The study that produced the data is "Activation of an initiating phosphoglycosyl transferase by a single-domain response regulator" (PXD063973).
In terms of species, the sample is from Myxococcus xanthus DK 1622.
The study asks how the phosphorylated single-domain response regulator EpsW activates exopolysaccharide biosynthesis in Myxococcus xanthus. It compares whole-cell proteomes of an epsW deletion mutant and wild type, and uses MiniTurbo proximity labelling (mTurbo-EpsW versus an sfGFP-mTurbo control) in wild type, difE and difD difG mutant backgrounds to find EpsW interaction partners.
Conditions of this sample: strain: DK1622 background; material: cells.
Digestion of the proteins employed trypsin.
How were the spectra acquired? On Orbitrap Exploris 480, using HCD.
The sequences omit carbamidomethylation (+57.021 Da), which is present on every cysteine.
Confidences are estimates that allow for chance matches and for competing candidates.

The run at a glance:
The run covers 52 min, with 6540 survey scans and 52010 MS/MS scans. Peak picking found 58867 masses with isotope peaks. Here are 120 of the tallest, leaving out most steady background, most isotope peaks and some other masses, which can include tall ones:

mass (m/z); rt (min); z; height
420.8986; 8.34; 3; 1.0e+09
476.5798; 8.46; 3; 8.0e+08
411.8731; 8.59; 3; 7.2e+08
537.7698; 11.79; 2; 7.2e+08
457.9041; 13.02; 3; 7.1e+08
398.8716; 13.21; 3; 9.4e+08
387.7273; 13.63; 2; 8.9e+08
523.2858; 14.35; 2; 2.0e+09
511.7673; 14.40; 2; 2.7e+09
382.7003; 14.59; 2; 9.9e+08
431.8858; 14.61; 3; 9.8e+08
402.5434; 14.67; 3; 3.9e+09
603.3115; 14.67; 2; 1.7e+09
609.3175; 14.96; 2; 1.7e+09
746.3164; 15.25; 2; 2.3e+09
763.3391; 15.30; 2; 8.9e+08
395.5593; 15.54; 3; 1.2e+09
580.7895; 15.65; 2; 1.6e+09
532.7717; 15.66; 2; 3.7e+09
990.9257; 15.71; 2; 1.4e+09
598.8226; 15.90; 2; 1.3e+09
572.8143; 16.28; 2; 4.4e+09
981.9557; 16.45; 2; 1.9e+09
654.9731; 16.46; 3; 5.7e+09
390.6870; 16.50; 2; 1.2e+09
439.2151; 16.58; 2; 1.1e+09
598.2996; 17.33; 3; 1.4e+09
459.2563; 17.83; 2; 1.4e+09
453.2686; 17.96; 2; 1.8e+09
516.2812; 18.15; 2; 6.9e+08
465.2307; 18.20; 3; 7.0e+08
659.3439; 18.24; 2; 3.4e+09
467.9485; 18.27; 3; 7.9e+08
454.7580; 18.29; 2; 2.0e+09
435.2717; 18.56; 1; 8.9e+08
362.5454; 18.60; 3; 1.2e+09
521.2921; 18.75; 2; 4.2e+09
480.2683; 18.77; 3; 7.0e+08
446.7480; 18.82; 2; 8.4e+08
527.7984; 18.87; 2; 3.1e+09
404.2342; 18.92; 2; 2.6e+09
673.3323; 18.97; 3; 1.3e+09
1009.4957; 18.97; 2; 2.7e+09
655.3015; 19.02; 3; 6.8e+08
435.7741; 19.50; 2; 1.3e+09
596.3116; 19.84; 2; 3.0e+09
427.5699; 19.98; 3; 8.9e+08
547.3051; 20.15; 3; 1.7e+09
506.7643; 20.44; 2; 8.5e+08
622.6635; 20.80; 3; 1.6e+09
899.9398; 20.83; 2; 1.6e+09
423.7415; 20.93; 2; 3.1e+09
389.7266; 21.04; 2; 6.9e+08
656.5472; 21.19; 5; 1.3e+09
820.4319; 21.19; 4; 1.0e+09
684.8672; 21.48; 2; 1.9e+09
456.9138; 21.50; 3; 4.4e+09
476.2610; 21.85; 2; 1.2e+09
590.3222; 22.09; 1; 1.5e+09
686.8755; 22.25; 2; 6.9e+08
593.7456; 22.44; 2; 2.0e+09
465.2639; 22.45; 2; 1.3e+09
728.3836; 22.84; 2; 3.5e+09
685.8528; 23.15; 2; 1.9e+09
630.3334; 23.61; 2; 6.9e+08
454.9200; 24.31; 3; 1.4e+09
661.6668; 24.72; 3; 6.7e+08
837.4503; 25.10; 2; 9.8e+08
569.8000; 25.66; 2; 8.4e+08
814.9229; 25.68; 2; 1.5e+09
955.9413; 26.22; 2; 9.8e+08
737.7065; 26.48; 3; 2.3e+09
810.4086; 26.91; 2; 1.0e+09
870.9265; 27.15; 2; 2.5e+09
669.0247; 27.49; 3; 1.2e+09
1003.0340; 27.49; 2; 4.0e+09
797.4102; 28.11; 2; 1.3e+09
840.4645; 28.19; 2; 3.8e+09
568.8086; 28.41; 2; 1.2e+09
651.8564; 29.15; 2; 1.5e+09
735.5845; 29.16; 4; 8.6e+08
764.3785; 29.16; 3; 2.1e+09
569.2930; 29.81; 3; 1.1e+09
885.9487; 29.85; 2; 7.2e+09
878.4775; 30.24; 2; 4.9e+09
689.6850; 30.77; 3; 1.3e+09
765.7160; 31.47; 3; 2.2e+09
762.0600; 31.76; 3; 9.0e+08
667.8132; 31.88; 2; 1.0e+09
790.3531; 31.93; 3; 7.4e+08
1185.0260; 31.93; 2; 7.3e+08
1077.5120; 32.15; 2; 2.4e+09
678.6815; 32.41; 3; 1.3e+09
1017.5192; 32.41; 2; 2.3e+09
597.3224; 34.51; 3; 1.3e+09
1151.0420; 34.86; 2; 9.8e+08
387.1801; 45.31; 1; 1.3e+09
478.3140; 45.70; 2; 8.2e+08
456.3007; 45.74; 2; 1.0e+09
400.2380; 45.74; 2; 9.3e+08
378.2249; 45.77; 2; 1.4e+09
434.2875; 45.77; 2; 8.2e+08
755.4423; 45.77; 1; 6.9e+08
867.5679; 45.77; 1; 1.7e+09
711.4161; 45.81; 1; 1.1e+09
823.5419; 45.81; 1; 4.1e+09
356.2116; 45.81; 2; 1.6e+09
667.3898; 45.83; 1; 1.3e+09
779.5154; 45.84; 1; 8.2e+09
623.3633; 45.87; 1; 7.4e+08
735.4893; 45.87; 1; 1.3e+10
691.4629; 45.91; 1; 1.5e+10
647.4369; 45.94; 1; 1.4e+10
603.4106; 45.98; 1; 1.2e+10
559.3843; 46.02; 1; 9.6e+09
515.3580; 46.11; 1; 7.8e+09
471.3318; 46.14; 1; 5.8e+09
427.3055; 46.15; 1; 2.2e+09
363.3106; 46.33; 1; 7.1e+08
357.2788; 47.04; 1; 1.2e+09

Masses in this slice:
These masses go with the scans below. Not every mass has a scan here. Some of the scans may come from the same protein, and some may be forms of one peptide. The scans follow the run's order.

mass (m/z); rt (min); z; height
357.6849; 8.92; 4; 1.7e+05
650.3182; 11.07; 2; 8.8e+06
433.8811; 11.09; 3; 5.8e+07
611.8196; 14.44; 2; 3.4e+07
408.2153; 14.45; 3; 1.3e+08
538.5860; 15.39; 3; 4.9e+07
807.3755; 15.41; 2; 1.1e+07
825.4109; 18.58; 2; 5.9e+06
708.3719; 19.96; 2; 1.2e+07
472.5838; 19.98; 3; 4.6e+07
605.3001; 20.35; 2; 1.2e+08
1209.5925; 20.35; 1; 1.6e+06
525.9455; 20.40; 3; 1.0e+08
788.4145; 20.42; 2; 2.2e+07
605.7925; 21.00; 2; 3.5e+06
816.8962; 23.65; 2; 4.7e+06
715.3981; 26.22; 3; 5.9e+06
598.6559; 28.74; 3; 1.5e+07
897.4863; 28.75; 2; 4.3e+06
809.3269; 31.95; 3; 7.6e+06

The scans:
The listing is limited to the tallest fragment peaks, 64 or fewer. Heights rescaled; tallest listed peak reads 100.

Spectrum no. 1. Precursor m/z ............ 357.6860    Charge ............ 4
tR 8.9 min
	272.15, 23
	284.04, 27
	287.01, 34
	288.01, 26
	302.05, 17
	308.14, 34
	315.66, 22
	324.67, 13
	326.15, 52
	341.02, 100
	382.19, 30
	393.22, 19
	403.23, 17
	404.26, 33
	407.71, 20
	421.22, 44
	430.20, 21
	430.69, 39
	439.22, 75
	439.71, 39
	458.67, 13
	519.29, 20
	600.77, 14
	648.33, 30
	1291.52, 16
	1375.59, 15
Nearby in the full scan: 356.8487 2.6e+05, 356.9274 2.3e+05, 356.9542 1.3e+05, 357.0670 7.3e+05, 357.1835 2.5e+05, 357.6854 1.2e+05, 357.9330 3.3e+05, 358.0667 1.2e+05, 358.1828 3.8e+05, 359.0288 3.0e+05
Fragment assignments: 308.14 is b3-H2O; 315.66 is y5-H2O^2; 324.67 is y5^2; 326.15 is b3; 382.19 is b7-NH3^2; 404.26 is y3; 421.22 is b4-H2O; 430.20 is y7-NH3^2; 519.29 is y4; 648.33 is y5
Leading candidate: THSLINNEDTRK (confidence 90%)
Source protein: PrkA protein (prkA, Q1D060)

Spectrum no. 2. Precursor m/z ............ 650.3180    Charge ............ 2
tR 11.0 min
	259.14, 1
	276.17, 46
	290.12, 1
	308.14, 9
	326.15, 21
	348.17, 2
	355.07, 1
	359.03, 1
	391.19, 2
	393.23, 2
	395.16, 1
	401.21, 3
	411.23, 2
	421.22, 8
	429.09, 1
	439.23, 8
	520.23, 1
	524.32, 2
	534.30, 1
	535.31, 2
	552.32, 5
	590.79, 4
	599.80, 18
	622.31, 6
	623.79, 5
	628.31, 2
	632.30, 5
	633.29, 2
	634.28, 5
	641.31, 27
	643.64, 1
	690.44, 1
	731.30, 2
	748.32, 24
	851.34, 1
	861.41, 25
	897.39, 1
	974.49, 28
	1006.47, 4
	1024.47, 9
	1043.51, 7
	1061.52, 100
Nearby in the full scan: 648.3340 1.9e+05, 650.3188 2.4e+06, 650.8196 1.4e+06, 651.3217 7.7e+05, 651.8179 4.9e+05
Relative to scan 1, this peptide measures about 128.09 Da lighter. Shared peaks include scan 1's b3. Moved by the same mass: that scan's y3 to 276.17 (y2 here), y4 to 391.19 (y3 here), y5 to 520.23 (y4 here).
Fragment assignments: 259.14 is y2-NH3; 276.17 is y2; 308.14 is b3-H2O; 326.15 is b3; 391.19 is y3; 411.23 is a4; 421.22 is b4-H2O; 439.23 is b4; 520.23 is y4; 524.32 is a5; 534.30 is b5-H2O; 552.32 is b5; 590.79 is y10-H2O^2; 599.80 is y10^2; 634.28 is y5; 641.31 is precursor-H2O^2; 731.30 is y6-NH3; 748.32 is y6; 861.41 is y7; 974.49 is y8; 1006.47 is b9-H2O; 1024.47 is b9; 1043.51 is y9-H2O; 1061.52 is y9
Leading candidate: THSLINNEDTR (confidence 99%)
Source protein: PrkA protein (prkA, Q1D060)

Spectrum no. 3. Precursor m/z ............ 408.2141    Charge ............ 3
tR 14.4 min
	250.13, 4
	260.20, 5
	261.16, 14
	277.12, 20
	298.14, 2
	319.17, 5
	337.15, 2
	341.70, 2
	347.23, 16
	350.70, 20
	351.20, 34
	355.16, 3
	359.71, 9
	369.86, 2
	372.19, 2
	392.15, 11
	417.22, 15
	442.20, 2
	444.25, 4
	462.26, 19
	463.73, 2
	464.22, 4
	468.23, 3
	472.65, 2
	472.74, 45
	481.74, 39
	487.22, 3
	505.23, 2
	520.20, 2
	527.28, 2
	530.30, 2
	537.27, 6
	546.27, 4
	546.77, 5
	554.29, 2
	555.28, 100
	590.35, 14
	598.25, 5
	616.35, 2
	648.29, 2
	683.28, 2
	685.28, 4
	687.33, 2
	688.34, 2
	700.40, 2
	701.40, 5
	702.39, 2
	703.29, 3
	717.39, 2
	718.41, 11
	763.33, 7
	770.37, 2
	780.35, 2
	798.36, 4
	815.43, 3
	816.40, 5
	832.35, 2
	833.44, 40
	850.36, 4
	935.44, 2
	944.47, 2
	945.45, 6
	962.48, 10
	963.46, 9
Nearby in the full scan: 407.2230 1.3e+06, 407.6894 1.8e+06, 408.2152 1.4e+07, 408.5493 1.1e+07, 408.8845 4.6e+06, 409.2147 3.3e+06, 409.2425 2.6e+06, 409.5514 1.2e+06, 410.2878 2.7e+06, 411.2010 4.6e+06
Fragment assignments: 260.20 is y2; 261.16 is b2; 277.12 is int FE; 347.23 is y3; 350.70 is y6-H2O^2; 351.20 is y6-NH3^2; 359.71 is y6^2; 372.19 is b3-H2O; 392.15 is int FED; 417.22 is y7^2; 444.25 is y4-H2O; 462.26 is y4; 472.74 is y8-H2O^2; 481.74 is y8^2; 487.22 is b4-H2O; 505.23 is b4; 546.27 is y9-H2O^2; 546.77 is y9-NH3^2; 555.28 is y9^2; 590.35 is y5; 700.40 is y6-H2O; 718.41 is y6; 815.43 is y7-H2O; 833.44 is y7; 944.47 is y8-H2O; 962.48 is y8
Leading candidate: LFEDQKDSIK (confidence 99%)
Source protein: PrkA protein (prkA, Q1D060)

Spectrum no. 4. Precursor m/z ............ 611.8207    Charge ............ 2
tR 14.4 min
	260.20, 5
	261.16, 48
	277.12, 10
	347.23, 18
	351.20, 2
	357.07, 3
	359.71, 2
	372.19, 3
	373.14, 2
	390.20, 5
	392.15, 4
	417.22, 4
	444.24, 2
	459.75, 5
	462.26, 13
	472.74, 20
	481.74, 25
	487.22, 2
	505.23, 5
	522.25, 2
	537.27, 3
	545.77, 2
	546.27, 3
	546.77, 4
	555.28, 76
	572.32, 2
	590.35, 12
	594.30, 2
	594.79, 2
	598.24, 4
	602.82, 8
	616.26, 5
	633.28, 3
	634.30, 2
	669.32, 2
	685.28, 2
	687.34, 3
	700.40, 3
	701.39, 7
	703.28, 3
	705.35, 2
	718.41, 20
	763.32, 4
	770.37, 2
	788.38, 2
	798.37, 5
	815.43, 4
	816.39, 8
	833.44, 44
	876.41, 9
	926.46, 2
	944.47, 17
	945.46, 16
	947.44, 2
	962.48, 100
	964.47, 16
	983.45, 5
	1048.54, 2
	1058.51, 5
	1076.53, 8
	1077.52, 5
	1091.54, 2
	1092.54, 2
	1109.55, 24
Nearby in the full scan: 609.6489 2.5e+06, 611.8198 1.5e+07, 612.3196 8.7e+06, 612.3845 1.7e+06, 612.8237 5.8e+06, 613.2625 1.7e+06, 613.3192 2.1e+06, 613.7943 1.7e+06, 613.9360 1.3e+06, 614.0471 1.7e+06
The same neutral mass as scan 3, at another charge and at about the same time. Recurring here: that scan's y5, y6, y6^2, y7, y7^2, y8, y8^2 and y9^2.
Fragment assignments: 260.20 is y2; 261.16 is b2; 277.12 is int FE; 347.23 is y3; 351.20 is y6-NH3^2; 359.71 is y6^2; 372.19 is b3-H2O; 373.14 is int EDQ; 390.20 is b3; 392.15 is int FED; 417.22 is y7^2; 444.24 is y4-H2O; 462.26 is y4; 472.74 is y8-H2O^2; 481.74 is y8^2; 487.22 is b4-H2O; 505.23 is b4; 546.27 is y9-H2O^2; 555.28 is y9^2; 590.35 is y5; 602.82 is precursor-H2O^2; 616.26 is b5-NH3; 633.28 is b5; 700.40 is y6-H2O; 701.39 is y6-NH3; 718.41 is y6; 815.43 is y7-H2O; 833.44 is y7; 876.41 is b7; 944.47 is y8-H2O; 945.46 is y8-NH3; 962.48 is y8; 1058.51 is b9-H2O; 1076.53 is b9; 1091.54 is y9-H2O; 1109.55 is y9
Leading candidate: LFEDQKDSIK (confidence 99%)
Source protein: PrkA protein (prkA, Q1D060)

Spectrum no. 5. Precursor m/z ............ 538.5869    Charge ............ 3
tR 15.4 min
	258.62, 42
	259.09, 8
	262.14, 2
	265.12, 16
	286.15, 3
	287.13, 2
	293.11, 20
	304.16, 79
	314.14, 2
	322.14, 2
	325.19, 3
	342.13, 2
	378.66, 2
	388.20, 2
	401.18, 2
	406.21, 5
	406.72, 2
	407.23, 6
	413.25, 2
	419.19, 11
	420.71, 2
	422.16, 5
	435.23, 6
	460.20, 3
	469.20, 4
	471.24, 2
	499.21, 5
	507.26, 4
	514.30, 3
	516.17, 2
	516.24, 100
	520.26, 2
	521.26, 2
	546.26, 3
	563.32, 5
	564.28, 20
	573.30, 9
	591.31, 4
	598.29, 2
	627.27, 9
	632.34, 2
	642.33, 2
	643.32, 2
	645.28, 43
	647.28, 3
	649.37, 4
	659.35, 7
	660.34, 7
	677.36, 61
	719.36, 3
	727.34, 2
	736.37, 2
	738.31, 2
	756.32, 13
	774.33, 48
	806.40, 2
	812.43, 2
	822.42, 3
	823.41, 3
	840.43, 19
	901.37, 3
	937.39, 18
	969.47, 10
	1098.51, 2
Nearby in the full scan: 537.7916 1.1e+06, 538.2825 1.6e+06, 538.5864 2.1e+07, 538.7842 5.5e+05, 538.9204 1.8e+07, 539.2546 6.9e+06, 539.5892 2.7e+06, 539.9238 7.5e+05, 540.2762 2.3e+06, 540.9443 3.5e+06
Fragment assignments: 258.62 is y4^2; 259.09 is int EE; 265.12 is int YT; 286.15 is y2-H2O; 287.13 is y2-NH3; 293.11 is int YE; 304.16 is y2; 314.14 is y5-H2O^2; 322.14 is int YTG; 342.13 is int EPD; 378.66 is y6-H2O^2; 388.20 is b3-H2O; 401.18 is y3-H2O; 406.21 is b3; 419.19 is y3; 420.71 is b7^2; 422.16 is int YEE; 435.23 is int YTGL; 460.20 is y7-H2O^2; 469.20 is y7^2; 499.21 is y4-NH3; 507.26 is b4; 516.24 is y4; 546.26 is b5-H2O; 564.28 is b5; 598.29 is b10^2; 627.27 is y5-H2O; 645.28 is y5; 647.28 is b11-NH3^2; 649.37 is a6; 659.35 is b6-H2O; 660.34 is b6-NH3; 677.36 is b6; 756.32 is y6-H2O; 774.33 is y6; 812.43 is a7; 822.42 is b7-H2O; 823.41 is b7-NH3; 840.43 is b7; 937.39 is y7; 969.47 is b8; 1098.51 is b9
Leading candidate: NKYTGLYEEPDER (confidence 99%)
Source protein: PrkA protein (prkA, Q1D060)

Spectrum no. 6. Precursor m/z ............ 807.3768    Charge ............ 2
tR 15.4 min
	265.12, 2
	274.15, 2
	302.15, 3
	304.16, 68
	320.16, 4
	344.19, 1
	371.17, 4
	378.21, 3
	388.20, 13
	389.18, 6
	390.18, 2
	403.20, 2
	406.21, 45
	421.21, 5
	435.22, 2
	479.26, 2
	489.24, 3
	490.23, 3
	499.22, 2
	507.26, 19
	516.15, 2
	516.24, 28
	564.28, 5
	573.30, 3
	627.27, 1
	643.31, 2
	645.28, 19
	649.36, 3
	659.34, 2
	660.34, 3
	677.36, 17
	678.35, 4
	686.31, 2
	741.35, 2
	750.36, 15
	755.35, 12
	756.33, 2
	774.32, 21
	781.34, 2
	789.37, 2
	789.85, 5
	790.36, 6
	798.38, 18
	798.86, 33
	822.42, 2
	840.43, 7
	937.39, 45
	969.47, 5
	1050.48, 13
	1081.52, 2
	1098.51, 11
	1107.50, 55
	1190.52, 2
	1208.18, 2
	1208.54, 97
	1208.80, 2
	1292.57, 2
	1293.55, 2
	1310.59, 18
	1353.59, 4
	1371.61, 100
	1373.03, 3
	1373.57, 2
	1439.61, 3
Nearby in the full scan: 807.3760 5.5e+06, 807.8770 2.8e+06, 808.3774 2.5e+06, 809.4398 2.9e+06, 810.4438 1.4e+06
The same neutral mass as scan 5, at another charge and at about the same time. Recurring here: that scan's b7, b8, b9, y2, y4, y5, y6 and y7.
Fragment assignments: 265.12 is int YT; 304.16 is y2; 378.21 is a3; 388.20 is b3-H2O; 389.18 is b3-NH3; 406.21 is b3; 435.22 is int YTGL; 479.26 is a4; 489.24 is b4-H2O; 490.23 is b4-NH3; 499.22 is y4-NH3; 507.26 is b4; 516.24 is y4; 564.28 is b5; 627.27 is y5-H2O; 645.28 is y5; 660.34 is b6-NH3; 677.36 is b6; 686.31 is y11^2; 741.35 is y12-H2O^2; 750.36 is y12^2; 774.32 is y6; 798.38 is precursor-H2O^2; 798.86 is precursor-NH3^2; 822.42 is b7-H2O; 840.43 is b7; 937.39 is y7; 969.47 is b8; 1050.48 is y8; 1098.51 is b9; 1107.50 is y9; 1208.54 is y10; 1292.57 is b11-H2O; 1293.55 is b11-NH3; 1310.59 is b11; 1353.59 is y11-H2O; 1371.61 is y11
Leading candidate: NKYTGLYEEPDER (confidence 99%)
Source protein: PrkA protein (prkA, Q1D060)

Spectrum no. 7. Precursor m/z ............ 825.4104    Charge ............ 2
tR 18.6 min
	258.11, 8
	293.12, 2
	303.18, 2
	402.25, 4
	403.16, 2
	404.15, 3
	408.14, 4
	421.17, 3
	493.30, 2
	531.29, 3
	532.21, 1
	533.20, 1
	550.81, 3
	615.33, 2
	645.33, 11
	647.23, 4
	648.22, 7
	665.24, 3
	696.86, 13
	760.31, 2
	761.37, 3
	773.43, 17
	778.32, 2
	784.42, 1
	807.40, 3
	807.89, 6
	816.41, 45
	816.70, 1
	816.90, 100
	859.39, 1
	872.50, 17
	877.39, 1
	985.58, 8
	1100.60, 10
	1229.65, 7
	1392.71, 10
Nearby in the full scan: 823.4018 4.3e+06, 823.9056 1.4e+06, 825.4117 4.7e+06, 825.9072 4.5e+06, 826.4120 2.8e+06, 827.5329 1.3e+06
Fragment assignments: 258.11 is b2; 293.12 is int EY; 303.18 is y2; 402.25 is y3; 403.16 is b3-H2O; 404.15 is b3-NH3; 408.14 is int YED; 421.17 is b3; 493.30 is y8^2; 531.29 is y4; 532.21 is b4-H2O; 550.81 is y9^2; 615.33 is y10^2; 645.33 is y5; 647.23 is b5-H2O; 648.22 is b5-NH3; 665.24 is b5; 696.86 is y11^2; 760.31 is b6-H2O; 761.37 is y12^2; 773.43 is y6; 778.32 is b6; 816.41 is precursor-H2O^2; 816.90 is precursor-NH3^2; 859.39 is b7-H2O; 872.50 is y7; 877.39 is b7; 985.58 is y8; 1100.60 is y9; 1229.65 is y10; 1392.71 is y11
Leading candidate: QEYEDIVKNEVQR (confidence 99%)
Source protein: PrkA protein (prkA, Q1D060)

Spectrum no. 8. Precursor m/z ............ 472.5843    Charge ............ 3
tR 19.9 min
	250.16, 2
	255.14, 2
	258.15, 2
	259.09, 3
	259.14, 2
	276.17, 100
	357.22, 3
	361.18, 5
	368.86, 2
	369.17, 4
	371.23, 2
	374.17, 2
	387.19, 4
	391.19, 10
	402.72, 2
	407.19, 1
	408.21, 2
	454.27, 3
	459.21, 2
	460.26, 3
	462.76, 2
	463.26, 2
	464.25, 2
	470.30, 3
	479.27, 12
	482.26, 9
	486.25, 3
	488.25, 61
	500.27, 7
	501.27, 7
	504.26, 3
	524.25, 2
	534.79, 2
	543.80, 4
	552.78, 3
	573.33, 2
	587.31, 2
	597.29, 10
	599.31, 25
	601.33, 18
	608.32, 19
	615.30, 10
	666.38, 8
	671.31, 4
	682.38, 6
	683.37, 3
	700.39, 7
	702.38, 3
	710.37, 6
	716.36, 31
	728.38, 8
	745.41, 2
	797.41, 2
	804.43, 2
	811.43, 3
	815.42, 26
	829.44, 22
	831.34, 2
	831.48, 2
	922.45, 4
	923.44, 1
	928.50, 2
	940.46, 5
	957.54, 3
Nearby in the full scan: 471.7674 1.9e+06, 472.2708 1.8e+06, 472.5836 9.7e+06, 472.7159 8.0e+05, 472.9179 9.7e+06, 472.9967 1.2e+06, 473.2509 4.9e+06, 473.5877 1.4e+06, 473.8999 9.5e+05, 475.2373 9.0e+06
Fragment assignments: 259.09 is int EE; 259.14 is y2-NH3; 276.17 is y2; 357.22 is int KID; 371.23 is int EKI; 374.17 is y3-NH3; 387.19 is int EEK; 391.19 is y3; 459.21 is b4; 470.30 is int KIDI; 479.27 is y8^2; 486.25 is int EKID; 488.25 is y4; 500.27 is int IEEK; 534.79 is y9-H2O^2; 543.80 is y9^2; 587.31 is b5; 599.31 is y10-H2O^2; 601.33 is y5; 608.32 is y10^2; 682.38 is b6-H2O; 683.37 is b6-NH3; 700.39 is b6; 716.36 is y6; 811.43 is y7-H2O; 815.42 is b7; 829.44 is y7; 928.50 is b8; 957.54 is y8
Leading candidate: SIEEKIDIPDTR (confidence 99%)
Source protein: PrkA protein (prkA, Q1D060)

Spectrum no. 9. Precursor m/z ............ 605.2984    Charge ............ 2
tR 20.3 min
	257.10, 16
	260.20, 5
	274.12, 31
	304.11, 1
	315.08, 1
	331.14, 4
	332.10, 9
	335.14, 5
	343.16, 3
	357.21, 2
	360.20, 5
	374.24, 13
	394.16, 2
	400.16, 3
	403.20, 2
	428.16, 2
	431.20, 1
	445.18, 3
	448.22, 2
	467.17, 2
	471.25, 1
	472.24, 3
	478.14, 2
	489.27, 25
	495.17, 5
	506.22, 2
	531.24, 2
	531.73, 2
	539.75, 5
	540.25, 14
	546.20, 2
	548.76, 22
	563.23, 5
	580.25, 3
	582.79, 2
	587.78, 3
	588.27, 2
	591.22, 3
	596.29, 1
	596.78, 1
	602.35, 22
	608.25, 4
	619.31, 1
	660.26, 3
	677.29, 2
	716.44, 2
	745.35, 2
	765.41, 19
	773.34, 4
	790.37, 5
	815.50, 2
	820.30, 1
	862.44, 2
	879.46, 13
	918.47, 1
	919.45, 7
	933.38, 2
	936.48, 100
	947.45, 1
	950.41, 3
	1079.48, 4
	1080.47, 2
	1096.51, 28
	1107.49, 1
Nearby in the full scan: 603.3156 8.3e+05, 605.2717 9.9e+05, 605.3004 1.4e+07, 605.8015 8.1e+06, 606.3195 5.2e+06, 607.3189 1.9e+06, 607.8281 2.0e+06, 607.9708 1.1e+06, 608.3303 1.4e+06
Fragment assignments: 260.20 is y2; 274.12 is b2; 331.14 is b3; 332.10 is int CGN; 335.14 is int GNY; 343.16 is int IDN; 357.21 is y3-NH3; 374.24 is y3; 428.16 is b4-NH3; 445.18 is b4; 448.22 is int GNYI; 471.25 is y4-H2O; 472.24 is y4-NH3; 489.27 is y4; 495.17 is int CGNY; 506.22 is int NYID; 539.75 is y9-H2O^2; 540.25 is y9-NH3^2; 548.76 is y9^2; 580.25 is a5; 591.22 is b5-NH3; 596.29 is precursor-H2O^2; 596.78 is precursor-NH3^2; 602.35 is y5; 608.25 is b5; 765.41 is y6; 862.44 is y7-NH3; 879.46 is y7; 918.47 is y8-H2O; 919.45 is y8-NH3; 933.38 is b8-NH3; 936.48 is y8; 950.41 is b8; 1079.48 is y9-NH3; 1096.51 is y9
Leading candidate: LCGNYIDNIK (confidence 99%)
Source protein: PrkA protein (prkA, Q1D060)

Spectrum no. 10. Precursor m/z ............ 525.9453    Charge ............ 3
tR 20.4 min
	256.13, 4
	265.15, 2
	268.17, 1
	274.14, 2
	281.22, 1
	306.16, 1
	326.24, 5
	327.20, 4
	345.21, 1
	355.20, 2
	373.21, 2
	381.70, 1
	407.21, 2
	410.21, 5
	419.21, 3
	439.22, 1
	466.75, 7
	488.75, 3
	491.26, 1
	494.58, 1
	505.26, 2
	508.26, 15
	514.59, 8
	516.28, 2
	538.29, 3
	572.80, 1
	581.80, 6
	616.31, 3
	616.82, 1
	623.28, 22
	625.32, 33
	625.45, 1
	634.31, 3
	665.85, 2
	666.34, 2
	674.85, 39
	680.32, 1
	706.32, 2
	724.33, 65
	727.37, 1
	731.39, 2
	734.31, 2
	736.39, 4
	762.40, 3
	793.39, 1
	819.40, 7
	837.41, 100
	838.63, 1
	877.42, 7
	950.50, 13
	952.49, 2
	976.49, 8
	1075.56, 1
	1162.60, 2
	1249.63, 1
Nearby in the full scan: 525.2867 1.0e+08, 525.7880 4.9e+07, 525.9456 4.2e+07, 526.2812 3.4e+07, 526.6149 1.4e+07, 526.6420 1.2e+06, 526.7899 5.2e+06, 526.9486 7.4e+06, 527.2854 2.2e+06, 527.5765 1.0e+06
Fragment assignments: 256.13 is int VSS-H2O; 274.14 is int VSS; 327.20 is b3; 373.21 is int VSSV; 381.70 is y6^2; 439.22 is y7^2; 488.75 is y8^2; 505.26 is y4; 538.29 is y9^2; 572.80 is y10-H2O^2; 581.80 is y10^2; 625.32 is y11^2; 634.31 is y5; 665.85 is y12-H2O^2; 666.34 is y12-NH3^2; 674.85 is y12^2; 731.39 is y13^2; 762.40 is y6; 877.42 is y7; 976.49 is y8; 1075.56 is y9; 1162.60 is y10; 1249.63 is y11
Leading candidate: NLVSSVVDKETQEK (confidence 99%)
Source protein: PrkA protein (prkA, Q1D060)
Probably mixed in: VLLTDTTMR (2+, m/z 525.29): 306.16 is y2; 326.24 is b3; 407.21 is y3; 508.26 is y4; 623.28 is y5; 724.33 is y6; 837.41 is y7; 950.50 is y8

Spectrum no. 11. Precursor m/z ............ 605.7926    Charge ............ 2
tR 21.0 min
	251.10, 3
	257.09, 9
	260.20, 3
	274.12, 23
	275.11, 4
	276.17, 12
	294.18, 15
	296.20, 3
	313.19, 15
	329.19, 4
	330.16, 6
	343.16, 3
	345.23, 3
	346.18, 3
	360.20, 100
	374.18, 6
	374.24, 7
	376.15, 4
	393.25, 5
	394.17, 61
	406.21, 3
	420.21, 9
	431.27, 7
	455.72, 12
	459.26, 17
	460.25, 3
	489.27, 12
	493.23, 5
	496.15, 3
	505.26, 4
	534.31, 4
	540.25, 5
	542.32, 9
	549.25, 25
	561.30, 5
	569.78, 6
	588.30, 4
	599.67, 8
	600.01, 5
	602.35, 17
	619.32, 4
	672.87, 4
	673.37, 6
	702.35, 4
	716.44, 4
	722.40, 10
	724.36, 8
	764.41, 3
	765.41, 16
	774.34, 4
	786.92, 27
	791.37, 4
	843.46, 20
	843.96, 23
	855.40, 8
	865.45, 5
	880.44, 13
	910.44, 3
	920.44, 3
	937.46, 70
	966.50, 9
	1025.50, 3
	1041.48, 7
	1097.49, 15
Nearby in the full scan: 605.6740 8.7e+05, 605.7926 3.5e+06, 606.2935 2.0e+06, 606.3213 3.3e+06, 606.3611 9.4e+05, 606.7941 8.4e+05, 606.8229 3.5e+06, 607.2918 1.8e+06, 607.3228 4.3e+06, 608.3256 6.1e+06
Against scan 9, the neutral mass is about 0.99 Da heavier. The peaks in common include that scan's b2, y2, y3, y4, y5 and y6. Moved by the same mass, divided by the ion's charge: scan 9's y7 to 880.44, y8 to 937.46, y9 to 1097.49, y9^2 to 549.25.
Fragment assignments: 260.20 is y2; 274.12 is b2; 343.16 is int IDN; 374.24 is y3; 489.27 is y4; 496.15 is int CGN(deam)Y; 540.25 is y9-H2O^2; 549.25 is y9^2; 602.35 is y5; 765.41 is y6; 880.44 is y7; 920.44 is y8-NH3; 937.46 is y8; 1097.49 is y9
Leading candidate: LCGN(deam)YIDNIK (confidence 99%)
Source protein: PrkA protein (prkA, Q1D060)

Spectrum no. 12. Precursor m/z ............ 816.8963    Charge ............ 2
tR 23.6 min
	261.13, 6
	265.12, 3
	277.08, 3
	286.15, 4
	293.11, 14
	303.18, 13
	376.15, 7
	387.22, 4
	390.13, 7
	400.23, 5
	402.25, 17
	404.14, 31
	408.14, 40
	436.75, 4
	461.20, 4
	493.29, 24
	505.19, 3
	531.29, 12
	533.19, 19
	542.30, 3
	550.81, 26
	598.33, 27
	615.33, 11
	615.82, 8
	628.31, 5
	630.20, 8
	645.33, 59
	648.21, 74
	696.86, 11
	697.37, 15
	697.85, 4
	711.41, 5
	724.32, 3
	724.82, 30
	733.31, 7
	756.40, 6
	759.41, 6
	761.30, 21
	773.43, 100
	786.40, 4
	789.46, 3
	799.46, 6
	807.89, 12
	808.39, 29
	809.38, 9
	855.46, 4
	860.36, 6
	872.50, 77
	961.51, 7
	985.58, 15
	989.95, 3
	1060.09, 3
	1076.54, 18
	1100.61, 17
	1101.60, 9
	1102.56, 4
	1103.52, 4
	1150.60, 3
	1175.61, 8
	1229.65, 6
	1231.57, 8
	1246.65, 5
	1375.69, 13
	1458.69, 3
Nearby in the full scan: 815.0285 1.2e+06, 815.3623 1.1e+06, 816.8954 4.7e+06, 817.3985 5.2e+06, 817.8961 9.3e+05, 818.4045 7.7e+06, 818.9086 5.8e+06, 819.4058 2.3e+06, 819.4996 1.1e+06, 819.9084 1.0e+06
Compared with scan 7, this peptide measures about 17.03 Da lighter. Shared peaks include scan 7's y7, y8, y8^2, y9, y9^2, y10, y10^2 and y11^2. Moved by the same mass: scan 7's b3 to 404.14, b5 to 648.21, b6 to 761.30, b7 to 860.36.
Fragment assignments: 265.12 is int EY-CO; 286.15 is y2-NH3; 293.11 is int EY; 303.18 is y2; 376.15 is a3; 387.22 is y6^2; 390.13 is int YED-H2O; 402.25 is y3; 404.14 is b3; 408.14 is int YED; 436.75 is y7^2; 493.29 is y8^2; 505.19 is a4; 531.29 is y4; 533.19 is b4; 542.30 is y9-NH3^2; 550.81 is y9^2; 615.33 is y10^2; 628.31 is y5-NH3; 630.20 is b5-H2O; 645.33 is y5; 648.21 is b5; 696.86 is y11^2; 697.37 is y11^2 iso1; 733.31 is a6; 756.40 is y6-NH3; 761.30 is b6; 773.43 is y6; 807.89 is precursor-H2O^2; 808.39 is precursor-NH3^2; 855.46 is y7-NH3; 860.36 is b7; 872.50 is y7; 985.58 is y8; 1100.61 is y9; 1229.65 is y10; 1231.57 is b10; 1375.69 is y11-NH3; 1458.69 is b12
Leading candidate: (pyro)-QEYEDIVKNEVQR (confidence 99%)
Source protein: PrkA protein (prkA, Q1D060)

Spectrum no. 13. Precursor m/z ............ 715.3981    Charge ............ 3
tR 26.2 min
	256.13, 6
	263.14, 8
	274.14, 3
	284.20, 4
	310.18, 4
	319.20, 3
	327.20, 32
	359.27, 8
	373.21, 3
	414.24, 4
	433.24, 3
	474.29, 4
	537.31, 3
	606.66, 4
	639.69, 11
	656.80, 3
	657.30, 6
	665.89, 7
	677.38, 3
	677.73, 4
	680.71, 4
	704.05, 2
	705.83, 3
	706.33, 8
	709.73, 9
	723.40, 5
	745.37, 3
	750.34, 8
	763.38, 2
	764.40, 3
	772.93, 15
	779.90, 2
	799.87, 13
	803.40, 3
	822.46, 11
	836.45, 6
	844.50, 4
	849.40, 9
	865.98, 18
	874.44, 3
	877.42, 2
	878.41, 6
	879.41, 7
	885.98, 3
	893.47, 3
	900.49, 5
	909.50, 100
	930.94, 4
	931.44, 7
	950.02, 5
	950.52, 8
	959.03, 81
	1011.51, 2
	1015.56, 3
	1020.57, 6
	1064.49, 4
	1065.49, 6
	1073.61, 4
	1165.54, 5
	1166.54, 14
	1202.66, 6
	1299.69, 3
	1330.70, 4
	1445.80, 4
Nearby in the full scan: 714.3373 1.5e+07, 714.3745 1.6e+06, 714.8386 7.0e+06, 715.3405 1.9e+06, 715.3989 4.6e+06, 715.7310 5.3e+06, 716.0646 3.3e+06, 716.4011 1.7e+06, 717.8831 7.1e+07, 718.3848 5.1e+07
Against scan 10, this peptide measures about 568.36 Da heavier. Shared peaks include scan 10's b3. Moved by the same mass, divided by the ion's charge: scan 10's y4 to 1073.61 (y9 here), y5 to 1202.66 (y10 here), y6^2 to 665.89 (y11^2 here), y7 to 1445.80 (y12 here), y7^2 to 723.40 (y12^2 here).
Fragment assignments: 256.13 is int VSS-H2O; 274.14 is int VSS; 310.18 is b3-NH3; 327.20 is b3; 359.27 is y3; 373.21 is int VSSV; 414.24 is b4; 474.29 is y4; 537.31 is y9^2; 639.69 is y17^3; 665.89 is y11^2; 677.38 is y18^3; 709.73 is precursor-NH3^3; 723.40 is y12^2; 772.93 is y13^2; 822.46 is y14^2; 844.50 is y7; 865.98 is y15^2; 893.47 is b16^2; 900.49 is y16-H2O^2; 909.50 is y16^2; 950.02 is b17^2; 950.52 is y17-NH3^2; 959.03 is y17^2; 1015.56 is y18^2; 1073.61 is y9; 1202.66 is y10; 1445.80 is y12
Leading candidate: NLVSSVVDKETQEKIDLVK (confidence 99%)
Source protein: PrkA protein (prkA, Q1D060)

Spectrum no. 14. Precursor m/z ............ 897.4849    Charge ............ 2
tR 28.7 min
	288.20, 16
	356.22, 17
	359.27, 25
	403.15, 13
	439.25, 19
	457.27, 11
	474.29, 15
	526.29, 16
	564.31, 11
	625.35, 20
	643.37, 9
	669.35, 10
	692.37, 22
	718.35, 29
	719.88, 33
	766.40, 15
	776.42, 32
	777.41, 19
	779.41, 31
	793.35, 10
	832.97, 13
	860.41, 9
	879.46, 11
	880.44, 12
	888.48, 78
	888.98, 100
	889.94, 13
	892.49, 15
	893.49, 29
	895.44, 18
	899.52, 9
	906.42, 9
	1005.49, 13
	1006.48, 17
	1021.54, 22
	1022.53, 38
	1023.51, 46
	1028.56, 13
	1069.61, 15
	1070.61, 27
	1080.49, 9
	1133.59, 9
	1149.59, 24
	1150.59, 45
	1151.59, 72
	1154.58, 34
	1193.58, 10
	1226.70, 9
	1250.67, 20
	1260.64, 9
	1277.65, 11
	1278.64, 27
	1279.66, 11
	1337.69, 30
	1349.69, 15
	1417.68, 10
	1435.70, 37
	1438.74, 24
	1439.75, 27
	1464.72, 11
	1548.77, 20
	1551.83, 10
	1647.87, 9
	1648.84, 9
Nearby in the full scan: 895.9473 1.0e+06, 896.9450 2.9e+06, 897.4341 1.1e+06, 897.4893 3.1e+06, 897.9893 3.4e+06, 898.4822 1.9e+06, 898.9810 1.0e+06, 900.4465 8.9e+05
Fragment assignments: 356.22 is b3; 359.27 is y3; 439.25 is b4-H2O; 457.27 is b4; 474.29 is y4; 526.29 is b5-H2O; 625.35 is b6-H2O; 643.37 is b6; 669.35 is y11^2; 718.35 is b12^2; 719.88 is y12^2; 766.40 is y6; 776.42 is y13^2; 832.97 is y14^2; 888.48 is precursor-H2O^2; 888.98 is precursor-NH3^2; 895.44 is y7; 899.52 is b8; 1005.49 is y8-H2O; 1006.48 is y8-NH3; 1023.51 is y8; 1028.56 is b9; 1133.59 is y9-H2O; 1151.59 is y9; 1250.67 is y10; 1337.69 is y11; 1417.68 is b12-H2O; 1435.70 is b12; 1438.74 is y12; 1439.75 is y12 iso1; 1548.77 is b13; 1551.83 is y13; 1647.87 is b14
Leading candidate: ELLTSVKQEYEDIVK (confidence 90%)
Source protein: PrkA protein (prkA, Q1D060)
Probably mixed in: IDTDAQQELSGAFEIR (2+, m/z 896.94): 288.20 is y2; 564.31 is y4; 692.37 is y6; 779.41 is y7; 892.49 is y8; 1021.54 is y9; 1149.59 is y10; 1277.65 is y11

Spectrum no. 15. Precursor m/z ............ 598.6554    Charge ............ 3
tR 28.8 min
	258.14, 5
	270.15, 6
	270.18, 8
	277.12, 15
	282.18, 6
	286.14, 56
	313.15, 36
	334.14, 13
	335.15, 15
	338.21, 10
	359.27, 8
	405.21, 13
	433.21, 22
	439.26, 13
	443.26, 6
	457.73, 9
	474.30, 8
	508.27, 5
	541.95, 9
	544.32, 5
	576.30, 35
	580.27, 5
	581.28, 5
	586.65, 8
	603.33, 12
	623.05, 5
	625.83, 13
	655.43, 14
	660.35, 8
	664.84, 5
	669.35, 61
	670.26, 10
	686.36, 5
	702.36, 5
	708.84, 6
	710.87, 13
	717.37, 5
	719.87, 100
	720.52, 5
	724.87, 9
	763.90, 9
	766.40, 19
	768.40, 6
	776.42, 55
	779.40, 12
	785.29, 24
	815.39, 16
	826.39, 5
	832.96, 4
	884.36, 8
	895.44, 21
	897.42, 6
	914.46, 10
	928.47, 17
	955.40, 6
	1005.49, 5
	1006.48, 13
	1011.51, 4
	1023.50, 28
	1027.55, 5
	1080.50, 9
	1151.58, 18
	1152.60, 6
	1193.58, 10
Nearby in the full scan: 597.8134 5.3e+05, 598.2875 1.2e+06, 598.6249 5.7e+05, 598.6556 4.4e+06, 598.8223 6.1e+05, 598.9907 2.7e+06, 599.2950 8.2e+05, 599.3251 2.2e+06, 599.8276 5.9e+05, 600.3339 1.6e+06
Same neutral mass as scan 14, at another charge and at about the same time. The peaks in common include that scan's y6, y7, y8, y9, y11^2, y12^2, y13^2 and y14^2.
Fragment assignments: 338.21 is b3-H2O; 359.27 is y3; 439.26 is b4-H2O; 443.26 is int SVKQ; 474.30 is y4; 576.30 is y9^2; 603.33 is y5; 625.83 is y10^2; 660.35 is y11-H2O^2; 669.35 is y11^2; 710.87 is y12-H2O^2; 719.87 is y12^2; 766.40 is y6; 776.42 is y13^2; 832.96 is y14^2; 895.44 is y7; 1005.49 is y8-H2O; 1006.48 is y8-NH3; 1023.50 is y8; 1151.58 is y9
Leading candidate: ELLTSVKQEYEDIVK (confidence 99%)
Source protein: PrkA protein (prkA, Q1D060)

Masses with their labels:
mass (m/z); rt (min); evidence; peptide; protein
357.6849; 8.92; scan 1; THSLINNEDTRK; prkA
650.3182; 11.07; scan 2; THSLINNEDTR; prkA
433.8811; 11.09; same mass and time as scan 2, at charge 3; THSLINNEDTR; prkA
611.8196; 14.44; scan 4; LFEDQKDSIK; prkA
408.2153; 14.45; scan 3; LFEDQKDSIK; prkA
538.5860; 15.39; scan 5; NKYTGLYEEPDER; prkA
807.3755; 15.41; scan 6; NKYTGLYEEPDER; prkA
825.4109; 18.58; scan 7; QEYEDIVKNEVQR; prkA
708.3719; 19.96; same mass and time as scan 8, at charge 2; SIEEKIDIPDTR; prkA
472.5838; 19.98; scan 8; SIEEKIDIPDTR; prkA
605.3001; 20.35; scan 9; LCGNYIDNIK; prkA
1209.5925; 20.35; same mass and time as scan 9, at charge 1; LCGNYIDNIK; prkA
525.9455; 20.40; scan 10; NLVSSVVDKETQEK; prkA
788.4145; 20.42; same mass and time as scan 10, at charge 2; NLVSSVVDKETQEK; prkA
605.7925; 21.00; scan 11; LCGN(deam)YIDNIK; prkA
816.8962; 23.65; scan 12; (pyro)-QEYEDIVKNEVQR; prkA
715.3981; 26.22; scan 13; NLVSSVVDKETQEKIDLVK; prkA
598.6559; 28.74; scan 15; ELLTSVKQEYEDIVK; prkA
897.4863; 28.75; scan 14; ELLTSVKQEYEDIVK; prkA
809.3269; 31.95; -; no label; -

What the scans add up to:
- Scans 1, 2, 3, 4, 5, 6, 7, 8, 9, 10, 11, 12, 13, 14 and 15: 10 peptides of PrkA protein (prkA, Q1D060). These scans cover residues 495-506, 510-529, 541-550, 560-572, 576-587, 625-634 and 637-655 of its 687 residues.